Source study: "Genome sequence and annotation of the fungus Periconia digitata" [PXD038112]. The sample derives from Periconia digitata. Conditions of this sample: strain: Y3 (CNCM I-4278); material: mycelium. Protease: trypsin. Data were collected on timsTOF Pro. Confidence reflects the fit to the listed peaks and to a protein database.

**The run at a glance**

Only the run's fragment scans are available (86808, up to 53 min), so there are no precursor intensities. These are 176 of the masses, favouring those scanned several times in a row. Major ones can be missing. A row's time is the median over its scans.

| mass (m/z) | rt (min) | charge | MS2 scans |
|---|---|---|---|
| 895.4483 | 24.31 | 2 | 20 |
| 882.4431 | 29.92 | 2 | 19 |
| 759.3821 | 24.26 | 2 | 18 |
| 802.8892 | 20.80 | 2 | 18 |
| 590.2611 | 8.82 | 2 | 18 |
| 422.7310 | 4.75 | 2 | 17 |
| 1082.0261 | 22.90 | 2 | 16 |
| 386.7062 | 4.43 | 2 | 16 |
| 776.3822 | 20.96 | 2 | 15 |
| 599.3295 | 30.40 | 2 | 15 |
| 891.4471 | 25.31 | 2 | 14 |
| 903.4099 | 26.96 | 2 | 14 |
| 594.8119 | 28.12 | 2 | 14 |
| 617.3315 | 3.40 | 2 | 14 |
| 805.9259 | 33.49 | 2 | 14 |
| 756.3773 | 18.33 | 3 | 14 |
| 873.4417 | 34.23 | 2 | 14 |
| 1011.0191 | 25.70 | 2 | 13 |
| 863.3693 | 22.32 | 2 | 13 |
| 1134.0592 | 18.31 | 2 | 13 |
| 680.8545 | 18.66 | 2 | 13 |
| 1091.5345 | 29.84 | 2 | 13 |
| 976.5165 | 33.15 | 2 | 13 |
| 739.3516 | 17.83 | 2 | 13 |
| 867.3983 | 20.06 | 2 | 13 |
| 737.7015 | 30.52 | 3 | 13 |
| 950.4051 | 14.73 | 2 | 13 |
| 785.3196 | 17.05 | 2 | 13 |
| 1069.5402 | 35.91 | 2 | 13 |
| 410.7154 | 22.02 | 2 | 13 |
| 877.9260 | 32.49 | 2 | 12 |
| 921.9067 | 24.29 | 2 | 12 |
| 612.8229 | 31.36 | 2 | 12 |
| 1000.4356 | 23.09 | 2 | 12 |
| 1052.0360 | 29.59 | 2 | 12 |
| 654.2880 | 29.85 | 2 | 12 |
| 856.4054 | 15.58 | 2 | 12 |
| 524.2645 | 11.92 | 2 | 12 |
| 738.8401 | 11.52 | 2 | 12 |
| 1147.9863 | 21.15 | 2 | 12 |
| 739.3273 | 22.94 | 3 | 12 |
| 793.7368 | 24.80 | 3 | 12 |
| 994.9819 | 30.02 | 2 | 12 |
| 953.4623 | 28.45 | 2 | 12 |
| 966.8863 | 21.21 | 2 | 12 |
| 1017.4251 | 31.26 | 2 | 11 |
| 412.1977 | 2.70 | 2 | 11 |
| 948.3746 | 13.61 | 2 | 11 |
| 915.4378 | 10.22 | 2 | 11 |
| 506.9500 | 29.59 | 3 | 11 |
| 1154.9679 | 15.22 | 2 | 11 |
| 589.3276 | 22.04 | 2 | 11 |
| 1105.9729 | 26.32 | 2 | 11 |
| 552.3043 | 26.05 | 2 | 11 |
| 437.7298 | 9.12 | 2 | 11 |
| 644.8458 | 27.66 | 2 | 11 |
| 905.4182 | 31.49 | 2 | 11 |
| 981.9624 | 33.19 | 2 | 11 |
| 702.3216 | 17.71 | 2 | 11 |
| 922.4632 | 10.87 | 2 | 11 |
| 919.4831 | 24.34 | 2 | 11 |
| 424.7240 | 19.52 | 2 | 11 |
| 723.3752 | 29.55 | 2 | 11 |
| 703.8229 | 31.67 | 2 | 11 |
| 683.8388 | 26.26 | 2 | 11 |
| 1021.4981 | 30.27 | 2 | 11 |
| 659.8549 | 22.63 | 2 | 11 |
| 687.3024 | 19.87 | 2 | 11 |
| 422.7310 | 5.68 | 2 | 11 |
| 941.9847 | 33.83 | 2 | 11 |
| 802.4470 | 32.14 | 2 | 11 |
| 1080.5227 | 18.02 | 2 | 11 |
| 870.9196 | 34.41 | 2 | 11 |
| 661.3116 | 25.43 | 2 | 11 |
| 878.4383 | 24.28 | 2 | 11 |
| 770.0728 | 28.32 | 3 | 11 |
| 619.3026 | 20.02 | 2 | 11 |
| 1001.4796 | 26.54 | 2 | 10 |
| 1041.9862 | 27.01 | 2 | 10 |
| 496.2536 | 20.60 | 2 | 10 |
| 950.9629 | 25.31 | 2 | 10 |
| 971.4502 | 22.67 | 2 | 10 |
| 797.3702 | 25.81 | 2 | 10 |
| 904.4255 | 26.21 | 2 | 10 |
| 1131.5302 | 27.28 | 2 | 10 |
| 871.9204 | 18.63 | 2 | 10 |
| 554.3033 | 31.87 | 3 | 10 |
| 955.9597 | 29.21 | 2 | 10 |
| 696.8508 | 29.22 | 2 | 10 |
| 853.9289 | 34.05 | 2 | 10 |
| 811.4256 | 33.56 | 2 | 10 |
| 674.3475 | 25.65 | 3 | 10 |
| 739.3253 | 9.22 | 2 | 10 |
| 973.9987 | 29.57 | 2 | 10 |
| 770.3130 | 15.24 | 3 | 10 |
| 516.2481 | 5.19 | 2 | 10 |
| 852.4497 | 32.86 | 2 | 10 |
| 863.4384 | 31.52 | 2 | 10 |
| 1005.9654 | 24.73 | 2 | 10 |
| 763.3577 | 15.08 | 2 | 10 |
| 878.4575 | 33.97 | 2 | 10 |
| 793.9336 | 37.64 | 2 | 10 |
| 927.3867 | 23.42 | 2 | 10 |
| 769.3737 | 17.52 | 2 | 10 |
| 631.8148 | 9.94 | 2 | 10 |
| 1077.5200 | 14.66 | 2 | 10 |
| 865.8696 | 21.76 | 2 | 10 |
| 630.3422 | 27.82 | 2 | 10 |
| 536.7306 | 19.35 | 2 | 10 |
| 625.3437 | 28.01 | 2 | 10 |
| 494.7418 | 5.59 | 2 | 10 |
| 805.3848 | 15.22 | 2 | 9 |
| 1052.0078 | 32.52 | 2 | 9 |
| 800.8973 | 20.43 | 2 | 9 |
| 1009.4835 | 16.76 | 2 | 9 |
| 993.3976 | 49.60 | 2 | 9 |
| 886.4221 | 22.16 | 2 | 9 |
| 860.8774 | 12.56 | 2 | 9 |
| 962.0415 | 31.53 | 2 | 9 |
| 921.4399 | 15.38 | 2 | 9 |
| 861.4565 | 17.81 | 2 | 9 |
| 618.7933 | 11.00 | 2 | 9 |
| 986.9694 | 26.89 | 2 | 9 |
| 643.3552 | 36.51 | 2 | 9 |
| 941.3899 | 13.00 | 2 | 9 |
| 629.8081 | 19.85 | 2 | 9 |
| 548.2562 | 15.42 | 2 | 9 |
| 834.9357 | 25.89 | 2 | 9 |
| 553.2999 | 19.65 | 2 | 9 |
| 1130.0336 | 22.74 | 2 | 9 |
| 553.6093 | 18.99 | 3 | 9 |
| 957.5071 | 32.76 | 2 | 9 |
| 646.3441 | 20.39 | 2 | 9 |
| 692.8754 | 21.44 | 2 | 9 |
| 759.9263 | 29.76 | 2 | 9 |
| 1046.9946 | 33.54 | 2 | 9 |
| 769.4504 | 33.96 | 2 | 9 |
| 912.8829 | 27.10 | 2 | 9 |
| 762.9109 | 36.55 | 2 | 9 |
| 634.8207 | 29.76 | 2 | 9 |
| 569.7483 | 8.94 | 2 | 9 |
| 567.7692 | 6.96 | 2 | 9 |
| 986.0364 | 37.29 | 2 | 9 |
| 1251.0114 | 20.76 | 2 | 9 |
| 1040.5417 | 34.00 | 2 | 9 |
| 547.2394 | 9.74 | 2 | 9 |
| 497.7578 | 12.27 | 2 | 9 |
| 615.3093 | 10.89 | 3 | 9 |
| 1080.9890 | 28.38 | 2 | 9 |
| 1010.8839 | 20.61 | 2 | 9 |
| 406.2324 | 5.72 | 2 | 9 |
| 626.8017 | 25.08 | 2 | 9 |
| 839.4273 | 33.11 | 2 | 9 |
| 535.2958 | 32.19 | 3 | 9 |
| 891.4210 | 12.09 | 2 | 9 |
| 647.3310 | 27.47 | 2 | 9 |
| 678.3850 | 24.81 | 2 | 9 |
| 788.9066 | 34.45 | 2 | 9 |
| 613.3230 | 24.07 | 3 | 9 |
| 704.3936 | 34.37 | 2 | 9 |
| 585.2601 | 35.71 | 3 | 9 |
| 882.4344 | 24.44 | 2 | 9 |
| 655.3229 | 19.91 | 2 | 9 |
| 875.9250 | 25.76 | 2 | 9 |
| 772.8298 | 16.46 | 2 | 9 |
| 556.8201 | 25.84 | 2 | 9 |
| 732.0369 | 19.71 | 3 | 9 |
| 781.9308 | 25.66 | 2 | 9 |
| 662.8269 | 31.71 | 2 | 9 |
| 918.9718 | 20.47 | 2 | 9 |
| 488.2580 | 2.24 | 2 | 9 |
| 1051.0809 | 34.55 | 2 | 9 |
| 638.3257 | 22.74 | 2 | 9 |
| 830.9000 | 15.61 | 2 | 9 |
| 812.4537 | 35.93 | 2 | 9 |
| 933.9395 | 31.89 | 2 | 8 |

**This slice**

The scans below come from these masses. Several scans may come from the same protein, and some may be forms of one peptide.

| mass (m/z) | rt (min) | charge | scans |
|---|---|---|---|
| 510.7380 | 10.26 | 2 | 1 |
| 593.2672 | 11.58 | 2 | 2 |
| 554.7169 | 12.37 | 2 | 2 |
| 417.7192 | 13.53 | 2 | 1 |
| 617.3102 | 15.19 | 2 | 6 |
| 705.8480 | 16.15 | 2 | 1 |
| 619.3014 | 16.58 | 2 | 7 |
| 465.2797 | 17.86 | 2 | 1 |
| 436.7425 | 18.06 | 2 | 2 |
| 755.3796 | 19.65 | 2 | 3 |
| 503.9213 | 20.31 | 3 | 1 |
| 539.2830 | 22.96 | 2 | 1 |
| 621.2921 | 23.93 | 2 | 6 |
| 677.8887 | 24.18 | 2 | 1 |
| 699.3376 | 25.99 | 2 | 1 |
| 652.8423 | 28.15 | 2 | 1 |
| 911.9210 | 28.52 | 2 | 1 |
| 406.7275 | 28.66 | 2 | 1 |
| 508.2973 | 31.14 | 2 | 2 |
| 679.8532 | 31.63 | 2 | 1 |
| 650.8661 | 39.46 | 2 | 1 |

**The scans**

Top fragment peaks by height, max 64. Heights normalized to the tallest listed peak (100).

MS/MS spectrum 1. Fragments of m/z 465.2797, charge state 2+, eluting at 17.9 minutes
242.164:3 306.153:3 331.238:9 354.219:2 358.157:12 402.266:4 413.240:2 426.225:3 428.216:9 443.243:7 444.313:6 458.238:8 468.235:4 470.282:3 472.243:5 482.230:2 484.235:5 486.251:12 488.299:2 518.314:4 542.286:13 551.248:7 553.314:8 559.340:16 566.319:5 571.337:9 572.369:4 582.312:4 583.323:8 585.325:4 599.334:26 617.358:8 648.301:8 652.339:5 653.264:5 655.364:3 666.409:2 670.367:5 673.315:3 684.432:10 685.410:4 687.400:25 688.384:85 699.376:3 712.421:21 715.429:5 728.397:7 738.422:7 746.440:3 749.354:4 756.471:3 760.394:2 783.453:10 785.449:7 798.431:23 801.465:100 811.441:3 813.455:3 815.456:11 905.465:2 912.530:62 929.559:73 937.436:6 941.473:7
Top candidate: KIEDLLAK
Confidence: 0.99
Peak labels: int(IED) 358.16, y4 444.31, b4 486.25, y5 559.34, a5 571.34, b5-17 582.31, b5 599.33, y6-18 670.37, y6 688.38, b6 712.42, b7 783.45, y7 801.47, p 929.56

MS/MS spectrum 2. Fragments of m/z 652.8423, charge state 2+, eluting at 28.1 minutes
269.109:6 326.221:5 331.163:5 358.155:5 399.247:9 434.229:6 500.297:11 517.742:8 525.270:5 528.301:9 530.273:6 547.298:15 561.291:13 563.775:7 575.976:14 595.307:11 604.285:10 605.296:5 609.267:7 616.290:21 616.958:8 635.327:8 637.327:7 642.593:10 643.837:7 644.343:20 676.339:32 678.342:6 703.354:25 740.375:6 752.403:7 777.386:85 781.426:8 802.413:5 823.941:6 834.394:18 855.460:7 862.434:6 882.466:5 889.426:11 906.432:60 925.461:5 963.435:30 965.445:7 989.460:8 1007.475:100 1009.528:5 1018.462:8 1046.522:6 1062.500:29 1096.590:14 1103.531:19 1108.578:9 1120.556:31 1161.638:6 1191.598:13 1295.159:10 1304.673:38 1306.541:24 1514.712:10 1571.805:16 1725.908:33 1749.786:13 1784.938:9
Top candidate: IALTETELQMR
Confidence: 0.99
Peak labels: b5 528.30, y4-17 530.27, y4 547.30, p-18^2 643.84, y5 676.34, b7-18 740.38, y6 777.39, y7 906.43, y8-18 989.46, y8 1007.48, y9-17 1103.53, y9 1120.56, y10 1191.60, p 1304.67

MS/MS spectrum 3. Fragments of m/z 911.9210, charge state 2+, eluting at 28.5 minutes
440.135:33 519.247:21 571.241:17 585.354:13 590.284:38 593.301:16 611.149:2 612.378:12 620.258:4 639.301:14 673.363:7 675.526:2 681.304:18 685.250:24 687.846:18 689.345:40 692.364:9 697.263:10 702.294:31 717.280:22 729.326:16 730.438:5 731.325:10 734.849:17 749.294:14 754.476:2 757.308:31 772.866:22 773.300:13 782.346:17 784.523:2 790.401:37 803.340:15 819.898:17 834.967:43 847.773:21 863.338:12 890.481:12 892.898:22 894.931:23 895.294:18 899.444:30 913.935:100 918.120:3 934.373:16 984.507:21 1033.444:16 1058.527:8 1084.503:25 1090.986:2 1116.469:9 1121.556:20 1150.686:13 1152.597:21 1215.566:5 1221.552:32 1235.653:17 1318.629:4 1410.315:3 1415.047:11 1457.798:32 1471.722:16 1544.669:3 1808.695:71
Top candidate: unknown

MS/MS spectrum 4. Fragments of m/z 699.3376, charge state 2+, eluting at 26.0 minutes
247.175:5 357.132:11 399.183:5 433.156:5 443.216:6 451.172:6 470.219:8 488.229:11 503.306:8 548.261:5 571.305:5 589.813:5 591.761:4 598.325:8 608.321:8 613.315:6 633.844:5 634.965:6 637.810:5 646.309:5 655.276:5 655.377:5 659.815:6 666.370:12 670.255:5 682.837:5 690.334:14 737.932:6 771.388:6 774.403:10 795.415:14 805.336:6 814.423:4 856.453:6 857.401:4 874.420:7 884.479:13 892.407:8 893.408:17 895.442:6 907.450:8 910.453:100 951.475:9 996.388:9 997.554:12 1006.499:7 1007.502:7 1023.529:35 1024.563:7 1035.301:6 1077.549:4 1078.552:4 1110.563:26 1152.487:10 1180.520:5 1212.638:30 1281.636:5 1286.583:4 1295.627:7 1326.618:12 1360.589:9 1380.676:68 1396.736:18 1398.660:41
Top candidate: ADTSLDEYTGVVK
Confidence: 0.99
Peak labels: b4-18 357.13, b5-18 470.22, b5 488.23, y5 503.31, y6 666.37, p-18^2 690.33, y7 795.42, y8-17 893.41, y8 910.45, b9 996.39, y9-17 1006.50, y9-17 13C 1007.50, y9 1023.53, y10 1110.56, b11 1152.49, y12 1326.62

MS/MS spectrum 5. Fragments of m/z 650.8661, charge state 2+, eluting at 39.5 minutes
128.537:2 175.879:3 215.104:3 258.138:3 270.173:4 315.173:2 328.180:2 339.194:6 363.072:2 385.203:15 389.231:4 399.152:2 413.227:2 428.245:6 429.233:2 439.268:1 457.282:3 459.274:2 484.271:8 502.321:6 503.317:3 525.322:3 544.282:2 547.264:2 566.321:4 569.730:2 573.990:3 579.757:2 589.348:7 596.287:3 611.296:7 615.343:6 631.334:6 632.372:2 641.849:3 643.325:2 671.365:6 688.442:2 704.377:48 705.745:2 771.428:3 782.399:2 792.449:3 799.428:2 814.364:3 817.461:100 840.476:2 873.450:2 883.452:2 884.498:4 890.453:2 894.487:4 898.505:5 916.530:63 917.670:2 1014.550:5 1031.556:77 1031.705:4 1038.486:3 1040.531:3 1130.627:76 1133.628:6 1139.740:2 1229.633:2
Top candidate: AVVDVIDSLLEK
Confidence: 0.99
Peak labels: y2-18 258.14, b4 385.20, y3 389.23, int(IDSL) 429.23, b5 484.27, y4 502.32, y5 589.35, y11^2 615.34, y6 704.38, b8 799.43, y7 817.46, b9-18 894.49, y8-18 898.51, y8 916.53, y9-17 1014.55, y9 1031.56, y10 1130.63

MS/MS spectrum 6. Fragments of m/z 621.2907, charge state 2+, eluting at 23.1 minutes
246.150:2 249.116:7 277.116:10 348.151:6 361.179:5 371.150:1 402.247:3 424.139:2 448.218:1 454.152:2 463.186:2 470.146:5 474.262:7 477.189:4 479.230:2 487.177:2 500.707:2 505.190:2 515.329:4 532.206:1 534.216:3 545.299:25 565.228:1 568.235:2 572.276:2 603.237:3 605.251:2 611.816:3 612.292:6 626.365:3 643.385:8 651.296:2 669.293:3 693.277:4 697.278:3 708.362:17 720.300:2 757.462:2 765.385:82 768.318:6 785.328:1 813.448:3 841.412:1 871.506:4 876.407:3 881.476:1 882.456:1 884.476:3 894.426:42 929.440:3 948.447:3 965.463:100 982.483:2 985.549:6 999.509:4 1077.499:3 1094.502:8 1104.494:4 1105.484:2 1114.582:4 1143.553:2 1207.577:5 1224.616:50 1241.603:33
Top candidate: FEAEGYAIDAR
Confidence: 0.99
Peak labels: y2 246.15, b2 277.12, b3 348.15, y3 361.18, y4 474.26, b4 477.19, b5 534.22, y5 545.30, p-18^2 612.29, b6 697.28, y6 708.36, y7 765.39, b7 768.32, y8-18 876.41, y8 894.43, y9-17 948.45, y9 965.46, y10 1094.50
Looks chimeric with: QENDLQINIR (2+), giving b4 487.18, y4 515.33, y5 643.39, y9 1114.58

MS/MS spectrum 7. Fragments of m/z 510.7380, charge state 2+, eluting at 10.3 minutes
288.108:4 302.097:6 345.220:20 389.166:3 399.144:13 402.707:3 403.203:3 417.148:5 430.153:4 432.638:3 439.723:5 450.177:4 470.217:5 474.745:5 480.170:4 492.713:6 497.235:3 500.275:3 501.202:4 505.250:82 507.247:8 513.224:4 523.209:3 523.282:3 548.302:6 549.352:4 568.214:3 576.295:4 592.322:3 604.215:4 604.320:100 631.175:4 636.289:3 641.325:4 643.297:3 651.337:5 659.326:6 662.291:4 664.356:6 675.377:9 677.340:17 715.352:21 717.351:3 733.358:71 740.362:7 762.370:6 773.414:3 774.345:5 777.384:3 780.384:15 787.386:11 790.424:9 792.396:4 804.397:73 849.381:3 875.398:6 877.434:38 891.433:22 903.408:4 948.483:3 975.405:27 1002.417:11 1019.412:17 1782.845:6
Top candidate: ESAEVC[+57.0215]AVR
Confidence: 0.99
Peak labels: y3 345.22, b4-18 399.14, y7^2 402.71, y4 505.25, y5 604.32, y6-18 715.35, y6 733.36, y7-17 787.39, y7 804.40, y8 891.43

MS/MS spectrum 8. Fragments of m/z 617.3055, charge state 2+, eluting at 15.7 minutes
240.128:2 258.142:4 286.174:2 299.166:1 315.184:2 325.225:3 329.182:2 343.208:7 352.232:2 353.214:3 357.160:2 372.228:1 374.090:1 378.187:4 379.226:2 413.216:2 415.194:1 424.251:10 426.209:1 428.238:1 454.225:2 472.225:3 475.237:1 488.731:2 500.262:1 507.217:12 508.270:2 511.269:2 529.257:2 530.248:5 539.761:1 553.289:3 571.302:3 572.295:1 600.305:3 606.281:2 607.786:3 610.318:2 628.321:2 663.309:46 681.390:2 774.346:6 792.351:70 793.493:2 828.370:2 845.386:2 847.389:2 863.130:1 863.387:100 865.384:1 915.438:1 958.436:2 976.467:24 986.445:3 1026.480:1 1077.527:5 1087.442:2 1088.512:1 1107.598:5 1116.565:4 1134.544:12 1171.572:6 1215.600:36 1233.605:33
Top candidate: VGTLAEGVEC[+57.0215]AK
Confidence: 0.99
Peak labels: b3-18 240.13, b3 258.14, int(TLA) 286.17, b4-18 353.21, b5-18 424.25, y9^2 488.73, y4 507.22, y10-18^2 530.25, b6-18 553.29, b6 571.30, y5 606.28, b7-18 610.32, b7 628.32, y6 663.31, y7-18 774.35, y7 792.35, y8-18 845.39, y8 863.39, y9 976.47, y10 1077.53, y11 1134.54, p 1233.61

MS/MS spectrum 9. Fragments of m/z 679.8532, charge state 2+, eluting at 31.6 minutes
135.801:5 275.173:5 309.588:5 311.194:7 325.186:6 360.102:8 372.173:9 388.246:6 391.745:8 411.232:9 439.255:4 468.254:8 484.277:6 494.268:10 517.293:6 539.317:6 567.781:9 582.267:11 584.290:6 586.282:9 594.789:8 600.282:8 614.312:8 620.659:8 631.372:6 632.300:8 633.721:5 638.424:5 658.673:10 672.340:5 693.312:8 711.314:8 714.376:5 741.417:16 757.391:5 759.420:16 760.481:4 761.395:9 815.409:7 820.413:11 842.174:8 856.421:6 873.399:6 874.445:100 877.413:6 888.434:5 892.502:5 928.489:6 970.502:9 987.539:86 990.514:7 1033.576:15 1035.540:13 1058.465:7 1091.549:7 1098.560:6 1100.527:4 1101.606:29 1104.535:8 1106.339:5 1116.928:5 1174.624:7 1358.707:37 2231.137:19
Top candidate: ELEIDELEIQK
Confidence: 0.99
Peak labels: y2 275.17, b3 372.17, y8^2 494.27, y4 517.29, b5-18 582.27, b5 600.28, b6-18 711.31, y6-18 741.42, y6 759.42, y7 874.45, y8-17 970.50, y8 987.54, y9-18 1098.56

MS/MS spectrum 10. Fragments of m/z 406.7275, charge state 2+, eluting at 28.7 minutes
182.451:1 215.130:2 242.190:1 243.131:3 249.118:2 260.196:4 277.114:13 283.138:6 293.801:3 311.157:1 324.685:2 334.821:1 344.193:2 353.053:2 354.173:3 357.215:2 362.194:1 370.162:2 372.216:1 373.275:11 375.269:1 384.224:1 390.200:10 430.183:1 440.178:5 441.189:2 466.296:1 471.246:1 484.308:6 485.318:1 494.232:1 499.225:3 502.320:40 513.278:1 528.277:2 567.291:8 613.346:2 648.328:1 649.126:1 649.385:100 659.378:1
Top candidate: no reliable match

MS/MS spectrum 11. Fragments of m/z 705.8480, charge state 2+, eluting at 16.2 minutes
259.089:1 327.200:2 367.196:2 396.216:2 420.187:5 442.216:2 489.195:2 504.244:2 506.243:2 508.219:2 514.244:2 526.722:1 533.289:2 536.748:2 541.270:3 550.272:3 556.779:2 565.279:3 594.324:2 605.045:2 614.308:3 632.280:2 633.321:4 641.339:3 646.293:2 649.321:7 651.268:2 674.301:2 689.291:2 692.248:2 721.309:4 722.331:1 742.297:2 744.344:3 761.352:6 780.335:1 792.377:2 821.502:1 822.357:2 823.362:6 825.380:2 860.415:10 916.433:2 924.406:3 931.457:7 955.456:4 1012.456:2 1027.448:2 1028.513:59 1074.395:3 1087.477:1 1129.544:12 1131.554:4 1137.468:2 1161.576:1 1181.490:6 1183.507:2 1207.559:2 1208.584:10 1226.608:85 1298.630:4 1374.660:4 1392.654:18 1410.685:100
Top candidate: [+42.0106]-AAPTPAVQEHYGK
Confidence: 0.99
Peak labels: y3 367.20, y4 504.24, y9-17^2 506.24, b10-17^2 514.24, y10-17^2 556.78, y10^2 565.28, y12^2 649.32, y6 761.35, y7 860.42, y8 931.46, y9 1028.51, y10 1129.54, b11 1207.56, y11-18 1208.58, y11 1226.61, p 1410.69

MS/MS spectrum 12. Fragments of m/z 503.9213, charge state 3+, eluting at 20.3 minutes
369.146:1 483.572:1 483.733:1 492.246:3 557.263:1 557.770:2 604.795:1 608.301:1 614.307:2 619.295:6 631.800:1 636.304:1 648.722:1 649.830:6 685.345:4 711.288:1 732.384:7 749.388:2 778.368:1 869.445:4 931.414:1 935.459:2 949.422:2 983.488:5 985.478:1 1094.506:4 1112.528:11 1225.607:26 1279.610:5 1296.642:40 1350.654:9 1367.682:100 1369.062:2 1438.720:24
Top candidate: AAAALENHLDSLER
Confidence: 0.99
Peak labels: y8-17^2 483.73, y8^2 492.25, y10-17^2 604.80, y5 619.30, y6 732.38, y7 869.45, y8 983.49, y9-18 1094.51, y9 1112.53, y10 1225.61, y11-17 1279.61, y11 1296.64, y12-17 1350.65, y12 1367.68, y13 1438.72

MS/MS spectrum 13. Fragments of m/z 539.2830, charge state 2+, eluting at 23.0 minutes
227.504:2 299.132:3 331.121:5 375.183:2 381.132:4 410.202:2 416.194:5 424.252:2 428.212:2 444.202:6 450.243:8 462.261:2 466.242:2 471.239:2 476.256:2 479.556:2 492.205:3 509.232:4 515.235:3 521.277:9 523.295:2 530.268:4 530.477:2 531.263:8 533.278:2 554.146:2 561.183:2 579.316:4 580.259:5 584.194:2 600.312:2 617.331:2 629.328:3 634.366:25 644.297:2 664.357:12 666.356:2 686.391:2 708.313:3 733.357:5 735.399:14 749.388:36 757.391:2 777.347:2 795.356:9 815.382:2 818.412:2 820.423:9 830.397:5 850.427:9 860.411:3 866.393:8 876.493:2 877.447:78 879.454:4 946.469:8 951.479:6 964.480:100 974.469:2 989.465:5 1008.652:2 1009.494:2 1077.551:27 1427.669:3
Top candidate: ISGADLAFQR
Confidence: 0.99
Peak labels: int(SGAD) 331.12, b5 444.20, y3 450.24, y4 521.28, y5-17 617.33, y5 634.37, y6 749.39, b8-18 757.39, y7 820.42, y8-17 860.41, y8 877.45, y9-18 946.47, y9 964.48

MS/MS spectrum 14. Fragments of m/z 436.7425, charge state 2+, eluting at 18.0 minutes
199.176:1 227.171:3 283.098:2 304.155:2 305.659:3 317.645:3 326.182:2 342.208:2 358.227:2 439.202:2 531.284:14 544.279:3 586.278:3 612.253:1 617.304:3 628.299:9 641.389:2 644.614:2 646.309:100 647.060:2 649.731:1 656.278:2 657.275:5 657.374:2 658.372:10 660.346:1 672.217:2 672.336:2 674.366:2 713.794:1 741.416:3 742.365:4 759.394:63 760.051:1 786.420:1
Top candidate: no peptide assigned

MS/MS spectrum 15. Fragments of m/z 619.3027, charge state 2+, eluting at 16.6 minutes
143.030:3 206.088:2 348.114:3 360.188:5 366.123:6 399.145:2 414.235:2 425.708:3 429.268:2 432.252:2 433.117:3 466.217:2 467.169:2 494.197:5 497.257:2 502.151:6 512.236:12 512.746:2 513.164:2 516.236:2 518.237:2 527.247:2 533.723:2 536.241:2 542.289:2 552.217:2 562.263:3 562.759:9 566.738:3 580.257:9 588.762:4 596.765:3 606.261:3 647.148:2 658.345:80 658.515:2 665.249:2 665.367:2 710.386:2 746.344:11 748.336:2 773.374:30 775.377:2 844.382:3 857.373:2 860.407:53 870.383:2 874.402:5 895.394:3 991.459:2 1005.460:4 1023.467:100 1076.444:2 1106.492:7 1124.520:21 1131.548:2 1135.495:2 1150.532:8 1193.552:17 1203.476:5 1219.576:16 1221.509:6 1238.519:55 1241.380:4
Top candidate: ITYSDPEGVTR
Confidence: 0.99
Peak labels: b3-18 360.19, int(DPEG) 399.15, y4 432.25, y9^2 512.24, y10^2 562.76, b5 580.26, y6 658.35, y7 773.37, y8 860.41, y9-18 1005.46, y9 1023.47, y10-18 1106.49, y10 1124.52

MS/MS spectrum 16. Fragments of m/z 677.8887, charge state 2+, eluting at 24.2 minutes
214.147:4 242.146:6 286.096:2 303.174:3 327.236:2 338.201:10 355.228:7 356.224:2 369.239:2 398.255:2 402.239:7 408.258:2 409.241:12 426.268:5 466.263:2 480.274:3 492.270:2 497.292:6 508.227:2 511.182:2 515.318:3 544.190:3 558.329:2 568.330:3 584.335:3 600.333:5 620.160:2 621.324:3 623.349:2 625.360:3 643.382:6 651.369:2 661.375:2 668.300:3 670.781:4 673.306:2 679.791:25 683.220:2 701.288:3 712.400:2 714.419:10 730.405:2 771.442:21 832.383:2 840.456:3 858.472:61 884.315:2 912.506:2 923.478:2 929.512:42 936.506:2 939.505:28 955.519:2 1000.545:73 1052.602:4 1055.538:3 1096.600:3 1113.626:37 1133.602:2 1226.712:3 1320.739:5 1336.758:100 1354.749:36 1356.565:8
Top candidate: QLIAASGAQLVQR
Confidence: 0.99
Peak labels: b2 242.15, y2 303.17, a3 327.24, b3-17 338.20, b3 355.23, y3 402.24, b4-18 408.26, b4-17 409.24, b4 426.27, b5-17 480.27, b6 584.34, b7-18 623.35, y5 643.38, b8 712.40, y6 714.42, y7 771.44, b9 840.46, y8 858.47, y9 929.51, b10-17 936.51, y10 1000.55, b11 1052.60, y11-17 1096.60, y11 1113.63, y12 1226.71

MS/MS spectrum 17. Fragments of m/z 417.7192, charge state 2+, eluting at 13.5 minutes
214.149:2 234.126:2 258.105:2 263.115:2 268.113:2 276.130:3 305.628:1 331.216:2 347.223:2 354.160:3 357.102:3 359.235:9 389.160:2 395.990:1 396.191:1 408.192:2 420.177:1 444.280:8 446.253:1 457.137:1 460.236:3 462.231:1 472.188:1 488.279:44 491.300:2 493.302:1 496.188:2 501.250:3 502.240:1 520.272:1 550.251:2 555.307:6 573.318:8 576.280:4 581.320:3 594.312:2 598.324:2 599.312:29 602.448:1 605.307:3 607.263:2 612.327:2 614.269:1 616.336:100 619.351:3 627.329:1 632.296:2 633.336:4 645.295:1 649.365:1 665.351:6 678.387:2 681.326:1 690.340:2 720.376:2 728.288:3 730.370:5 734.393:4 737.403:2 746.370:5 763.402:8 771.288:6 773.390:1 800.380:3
Top candidate: AFQELAR
Confidence: 0.55
Peak labels: y3 359.24, y4 488.28, y5-18 598.32, y5-17 599.31, y5 616.34, y6-17 746.37, y6 763.40

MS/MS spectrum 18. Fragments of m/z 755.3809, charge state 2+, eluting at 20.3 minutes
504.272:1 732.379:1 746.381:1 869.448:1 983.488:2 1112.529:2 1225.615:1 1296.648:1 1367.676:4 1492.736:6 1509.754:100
The same neutral mass as scan 12, in a different charge state and at about the same time. The peaks in common include scan 12's y6, y7, y8, y9, y10, y11 and y12.
Top candidate: AAAALENHLDSLER
Confidence: 0.90
Peak labels: y4 504.27, y6 732.38, p-18^2 746.38, y7 869.45, y8 983.49, y9 1112.53, y10 1225.62, y11 1296.65, y12 1367.68, p 1509.75

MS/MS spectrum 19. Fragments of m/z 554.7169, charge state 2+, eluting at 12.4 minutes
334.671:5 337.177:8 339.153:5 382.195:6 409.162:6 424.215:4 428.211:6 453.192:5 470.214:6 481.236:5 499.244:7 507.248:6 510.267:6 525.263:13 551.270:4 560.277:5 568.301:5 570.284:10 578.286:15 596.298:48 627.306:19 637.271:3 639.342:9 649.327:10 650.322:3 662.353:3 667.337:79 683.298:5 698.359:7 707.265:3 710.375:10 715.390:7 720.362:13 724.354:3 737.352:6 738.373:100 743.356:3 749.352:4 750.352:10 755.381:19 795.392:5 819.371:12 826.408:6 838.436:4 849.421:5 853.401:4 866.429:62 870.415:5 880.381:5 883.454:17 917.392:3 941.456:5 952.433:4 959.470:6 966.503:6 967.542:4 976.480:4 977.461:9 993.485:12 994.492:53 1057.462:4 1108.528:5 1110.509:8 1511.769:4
Top candidate: unassigned

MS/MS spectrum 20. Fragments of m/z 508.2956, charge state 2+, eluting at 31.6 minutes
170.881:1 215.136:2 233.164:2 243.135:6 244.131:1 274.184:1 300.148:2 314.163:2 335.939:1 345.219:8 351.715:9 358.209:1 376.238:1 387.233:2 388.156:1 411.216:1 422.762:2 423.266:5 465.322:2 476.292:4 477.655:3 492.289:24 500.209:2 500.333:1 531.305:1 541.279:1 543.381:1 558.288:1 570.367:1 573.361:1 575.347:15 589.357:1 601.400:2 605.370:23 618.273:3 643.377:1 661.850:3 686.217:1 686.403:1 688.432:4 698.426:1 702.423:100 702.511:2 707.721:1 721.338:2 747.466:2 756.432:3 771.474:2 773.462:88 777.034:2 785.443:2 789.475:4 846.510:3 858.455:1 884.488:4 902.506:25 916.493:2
Top candidate: LEAPLFAVR
Confidence: 0.99
Peak labels: a2 215.14, b2 243.14, y2 274.18, b3 314.16, y3 345.22, y6^2 351.72, int(PLF) 358.21, y7^2 387.23, b4 411.22, y4 492.29, y5 605.37, y6 702.42, y7-17 756.43, y7 773.46, y8-18 884.49, y8 902.51

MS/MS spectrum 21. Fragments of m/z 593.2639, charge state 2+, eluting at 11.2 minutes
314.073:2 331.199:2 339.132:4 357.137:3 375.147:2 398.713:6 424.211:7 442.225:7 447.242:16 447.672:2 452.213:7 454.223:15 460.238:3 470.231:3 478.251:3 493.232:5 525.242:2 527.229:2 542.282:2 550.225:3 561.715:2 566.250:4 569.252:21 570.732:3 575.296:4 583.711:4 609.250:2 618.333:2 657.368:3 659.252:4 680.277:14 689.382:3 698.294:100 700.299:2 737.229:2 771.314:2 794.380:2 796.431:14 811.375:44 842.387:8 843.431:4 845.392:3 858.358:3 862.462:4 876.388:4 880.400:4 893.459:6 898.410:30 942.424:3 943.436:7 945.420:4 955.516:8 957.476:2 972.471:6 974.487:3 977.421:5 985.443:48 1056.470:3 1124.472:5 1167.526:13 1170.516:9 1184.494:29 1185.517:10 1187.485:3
Top candidate: EASSIEDGYSK
Confidence: 0.99
Peak labels: b4-18 357.14, b4 375.15, y4 454.22, y9^2 493.23, y5 569.25, y6-18 680.28, y6 698.29, b8-18 771.31, y7 811.38, y8-18 880.40, y8 898.41, y9 985.44, y10 1056.47, p 1185.52

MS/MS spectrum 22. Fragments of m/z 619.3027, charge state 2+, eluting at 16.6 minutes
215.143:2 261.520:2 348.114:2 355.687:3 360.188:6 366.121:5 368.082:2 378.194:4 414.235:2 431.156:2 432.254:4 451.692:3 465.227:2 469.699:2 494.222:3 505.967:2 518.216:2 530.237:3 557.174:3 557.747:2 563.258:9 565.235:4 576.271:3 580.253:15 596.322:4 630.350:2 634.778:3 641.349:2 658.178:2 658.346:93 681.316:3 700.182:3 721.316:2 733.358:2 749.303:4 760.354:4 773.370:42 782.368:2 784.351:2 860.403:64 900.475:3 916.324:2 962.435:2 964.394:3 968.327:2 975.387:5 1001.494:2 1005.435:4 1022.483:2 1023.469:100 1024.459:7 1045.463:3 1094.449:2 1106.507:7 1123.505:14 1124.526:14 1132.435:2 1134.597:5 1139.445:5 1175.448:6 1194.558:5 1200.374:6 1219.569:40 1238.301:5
Same precursor as scan 15 and at about the same time. The peaks in common include that scan's b5, y4, y6, y7, y8, y9 and y10.
Top candidate: ITYSDPEGVTR
Confidence: 0.99
Peak labels: b2 215.14, b3-18 360.19, b3 378.19, y4-18 414.24, y4 432.25, b4 465.23, b5 580.25, y6 658.35, y7 773.37, y8 860.40, b9 962.44, y9-18 1005.44, y9 1023.47, b10-18 1045.46, y10-18 1106.51, y10 1124.53

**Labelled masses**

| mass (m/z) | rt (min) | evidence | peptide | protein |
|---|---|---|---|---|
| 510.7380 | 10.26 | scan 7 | ESAEVC[+57.0215]AVR | Nudix hydrolase domain-containing protein (A0A9W4XX93) |
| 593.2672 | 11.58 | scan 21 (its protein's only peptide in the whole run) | EASSIEDGYSK | Uncharacterized protein (A0A9W4UK61) (rests on one peptide) |
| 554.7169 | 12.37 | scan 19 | no label | - |
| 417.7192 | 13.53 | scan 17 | AFQELAR (uncertain) | Uncharacterized protein (A0A9W4XZ83), if the peptide is right |
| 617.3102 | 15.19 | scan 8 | VGTLAEGVEC[+57.0215]AK | Nudix hydrolase domain-containing protein (A0A9W4XX93) |
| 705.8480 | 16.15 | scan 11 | [+42.0106]-AAPTPAVQEHYGK | DUF914-domain-containing protein (A0A9W4UH13) |
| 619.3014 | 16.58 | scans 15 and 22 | ITYSDPEGVTR | Nudix hydrolase domain-containing protein (A0A9W4XX93) |
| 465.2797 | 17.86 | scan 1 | KIEDLLAK | Uncharacterized protein (A0A9W4XZ83) |
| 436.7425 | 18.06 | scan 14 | no label | - |
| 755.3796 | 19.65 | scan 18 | AAAALENHLDSLER | Uncharacterized protein (A0A9W4XZ83) |
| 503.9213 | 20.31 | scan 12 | AAAALENHLDSLER | Uncharacterized protein (A0A9W4XZ83) |
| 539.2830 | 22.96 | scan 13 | ISGADLAFQR | HRDC domain-containing protein (A0A9W4XY21) |
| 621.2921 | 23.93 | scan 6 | FEAEGYAIDAR | Nudix hydrolase domain-containing protein (A0A9W4XX93) |
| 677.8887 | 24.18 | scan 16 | QLIAASGAQLVQR | Importin N-terminal domain-containing protein (A0A9W4UK76) |
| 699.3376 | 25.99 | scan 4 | ADTSLDEYTGVVK | HRDC domain-containing protein (A0A9W4XY21) |
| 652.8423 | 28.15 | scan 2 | IALTETELQMR | Importin N-terminal domain-containing protein (A0A9W4UK76) |
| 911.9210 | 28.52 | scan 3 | no label | - |
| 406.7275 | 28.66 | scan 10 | no label | - |
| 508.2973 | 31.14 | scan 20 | LEAPLFAVR | Importin N-terminal domain-containing protein (A0A9W4UK76) |
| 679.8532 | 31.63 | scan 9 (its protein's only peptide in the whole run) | ELEIDELEIQK | Protein kinase domain-containing protein (A0A9W4XPL6) (rests on one peptide) |
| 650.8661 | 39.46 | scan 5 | AVVDVIDSLLEK | HRDC domain-containing protein (A0A9W4XY21) |

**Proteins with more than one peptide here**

- Scans 1, 12 and 18: 2 peptides of Uncharacterized protein (PDIGIT_LOCUS14832, A0A9W4XZ83). These scans cover residues 31-52 of its 85 residues. Scan 17 may belong here too.
- Scans 2, 16 and 20: 3 peptides of Importin N-terminal domain-containing protein (PDIGIT_LOCUS10303, A0A9W4UK76). These scans cover residues 163-173, 453-461 and 851-863 of its 969 residues.
- Scans 4, 5 and 13: 3 peptides of HRDC domain-containing protein (PDIGIT_LOCUS12038, A0A9W4XY21). These scans cover residues 25-34 and 85-109 of its 799 residues.
- Scans 6, 7, 8, 15 and 22: 4 peptides of Nudix hydrolase domain-containing protein (PDIGIT_LOCUS10423, A0A9W4XX93). These scans cover residues 28-38, 101-109 and 187-209 of its 214 residues.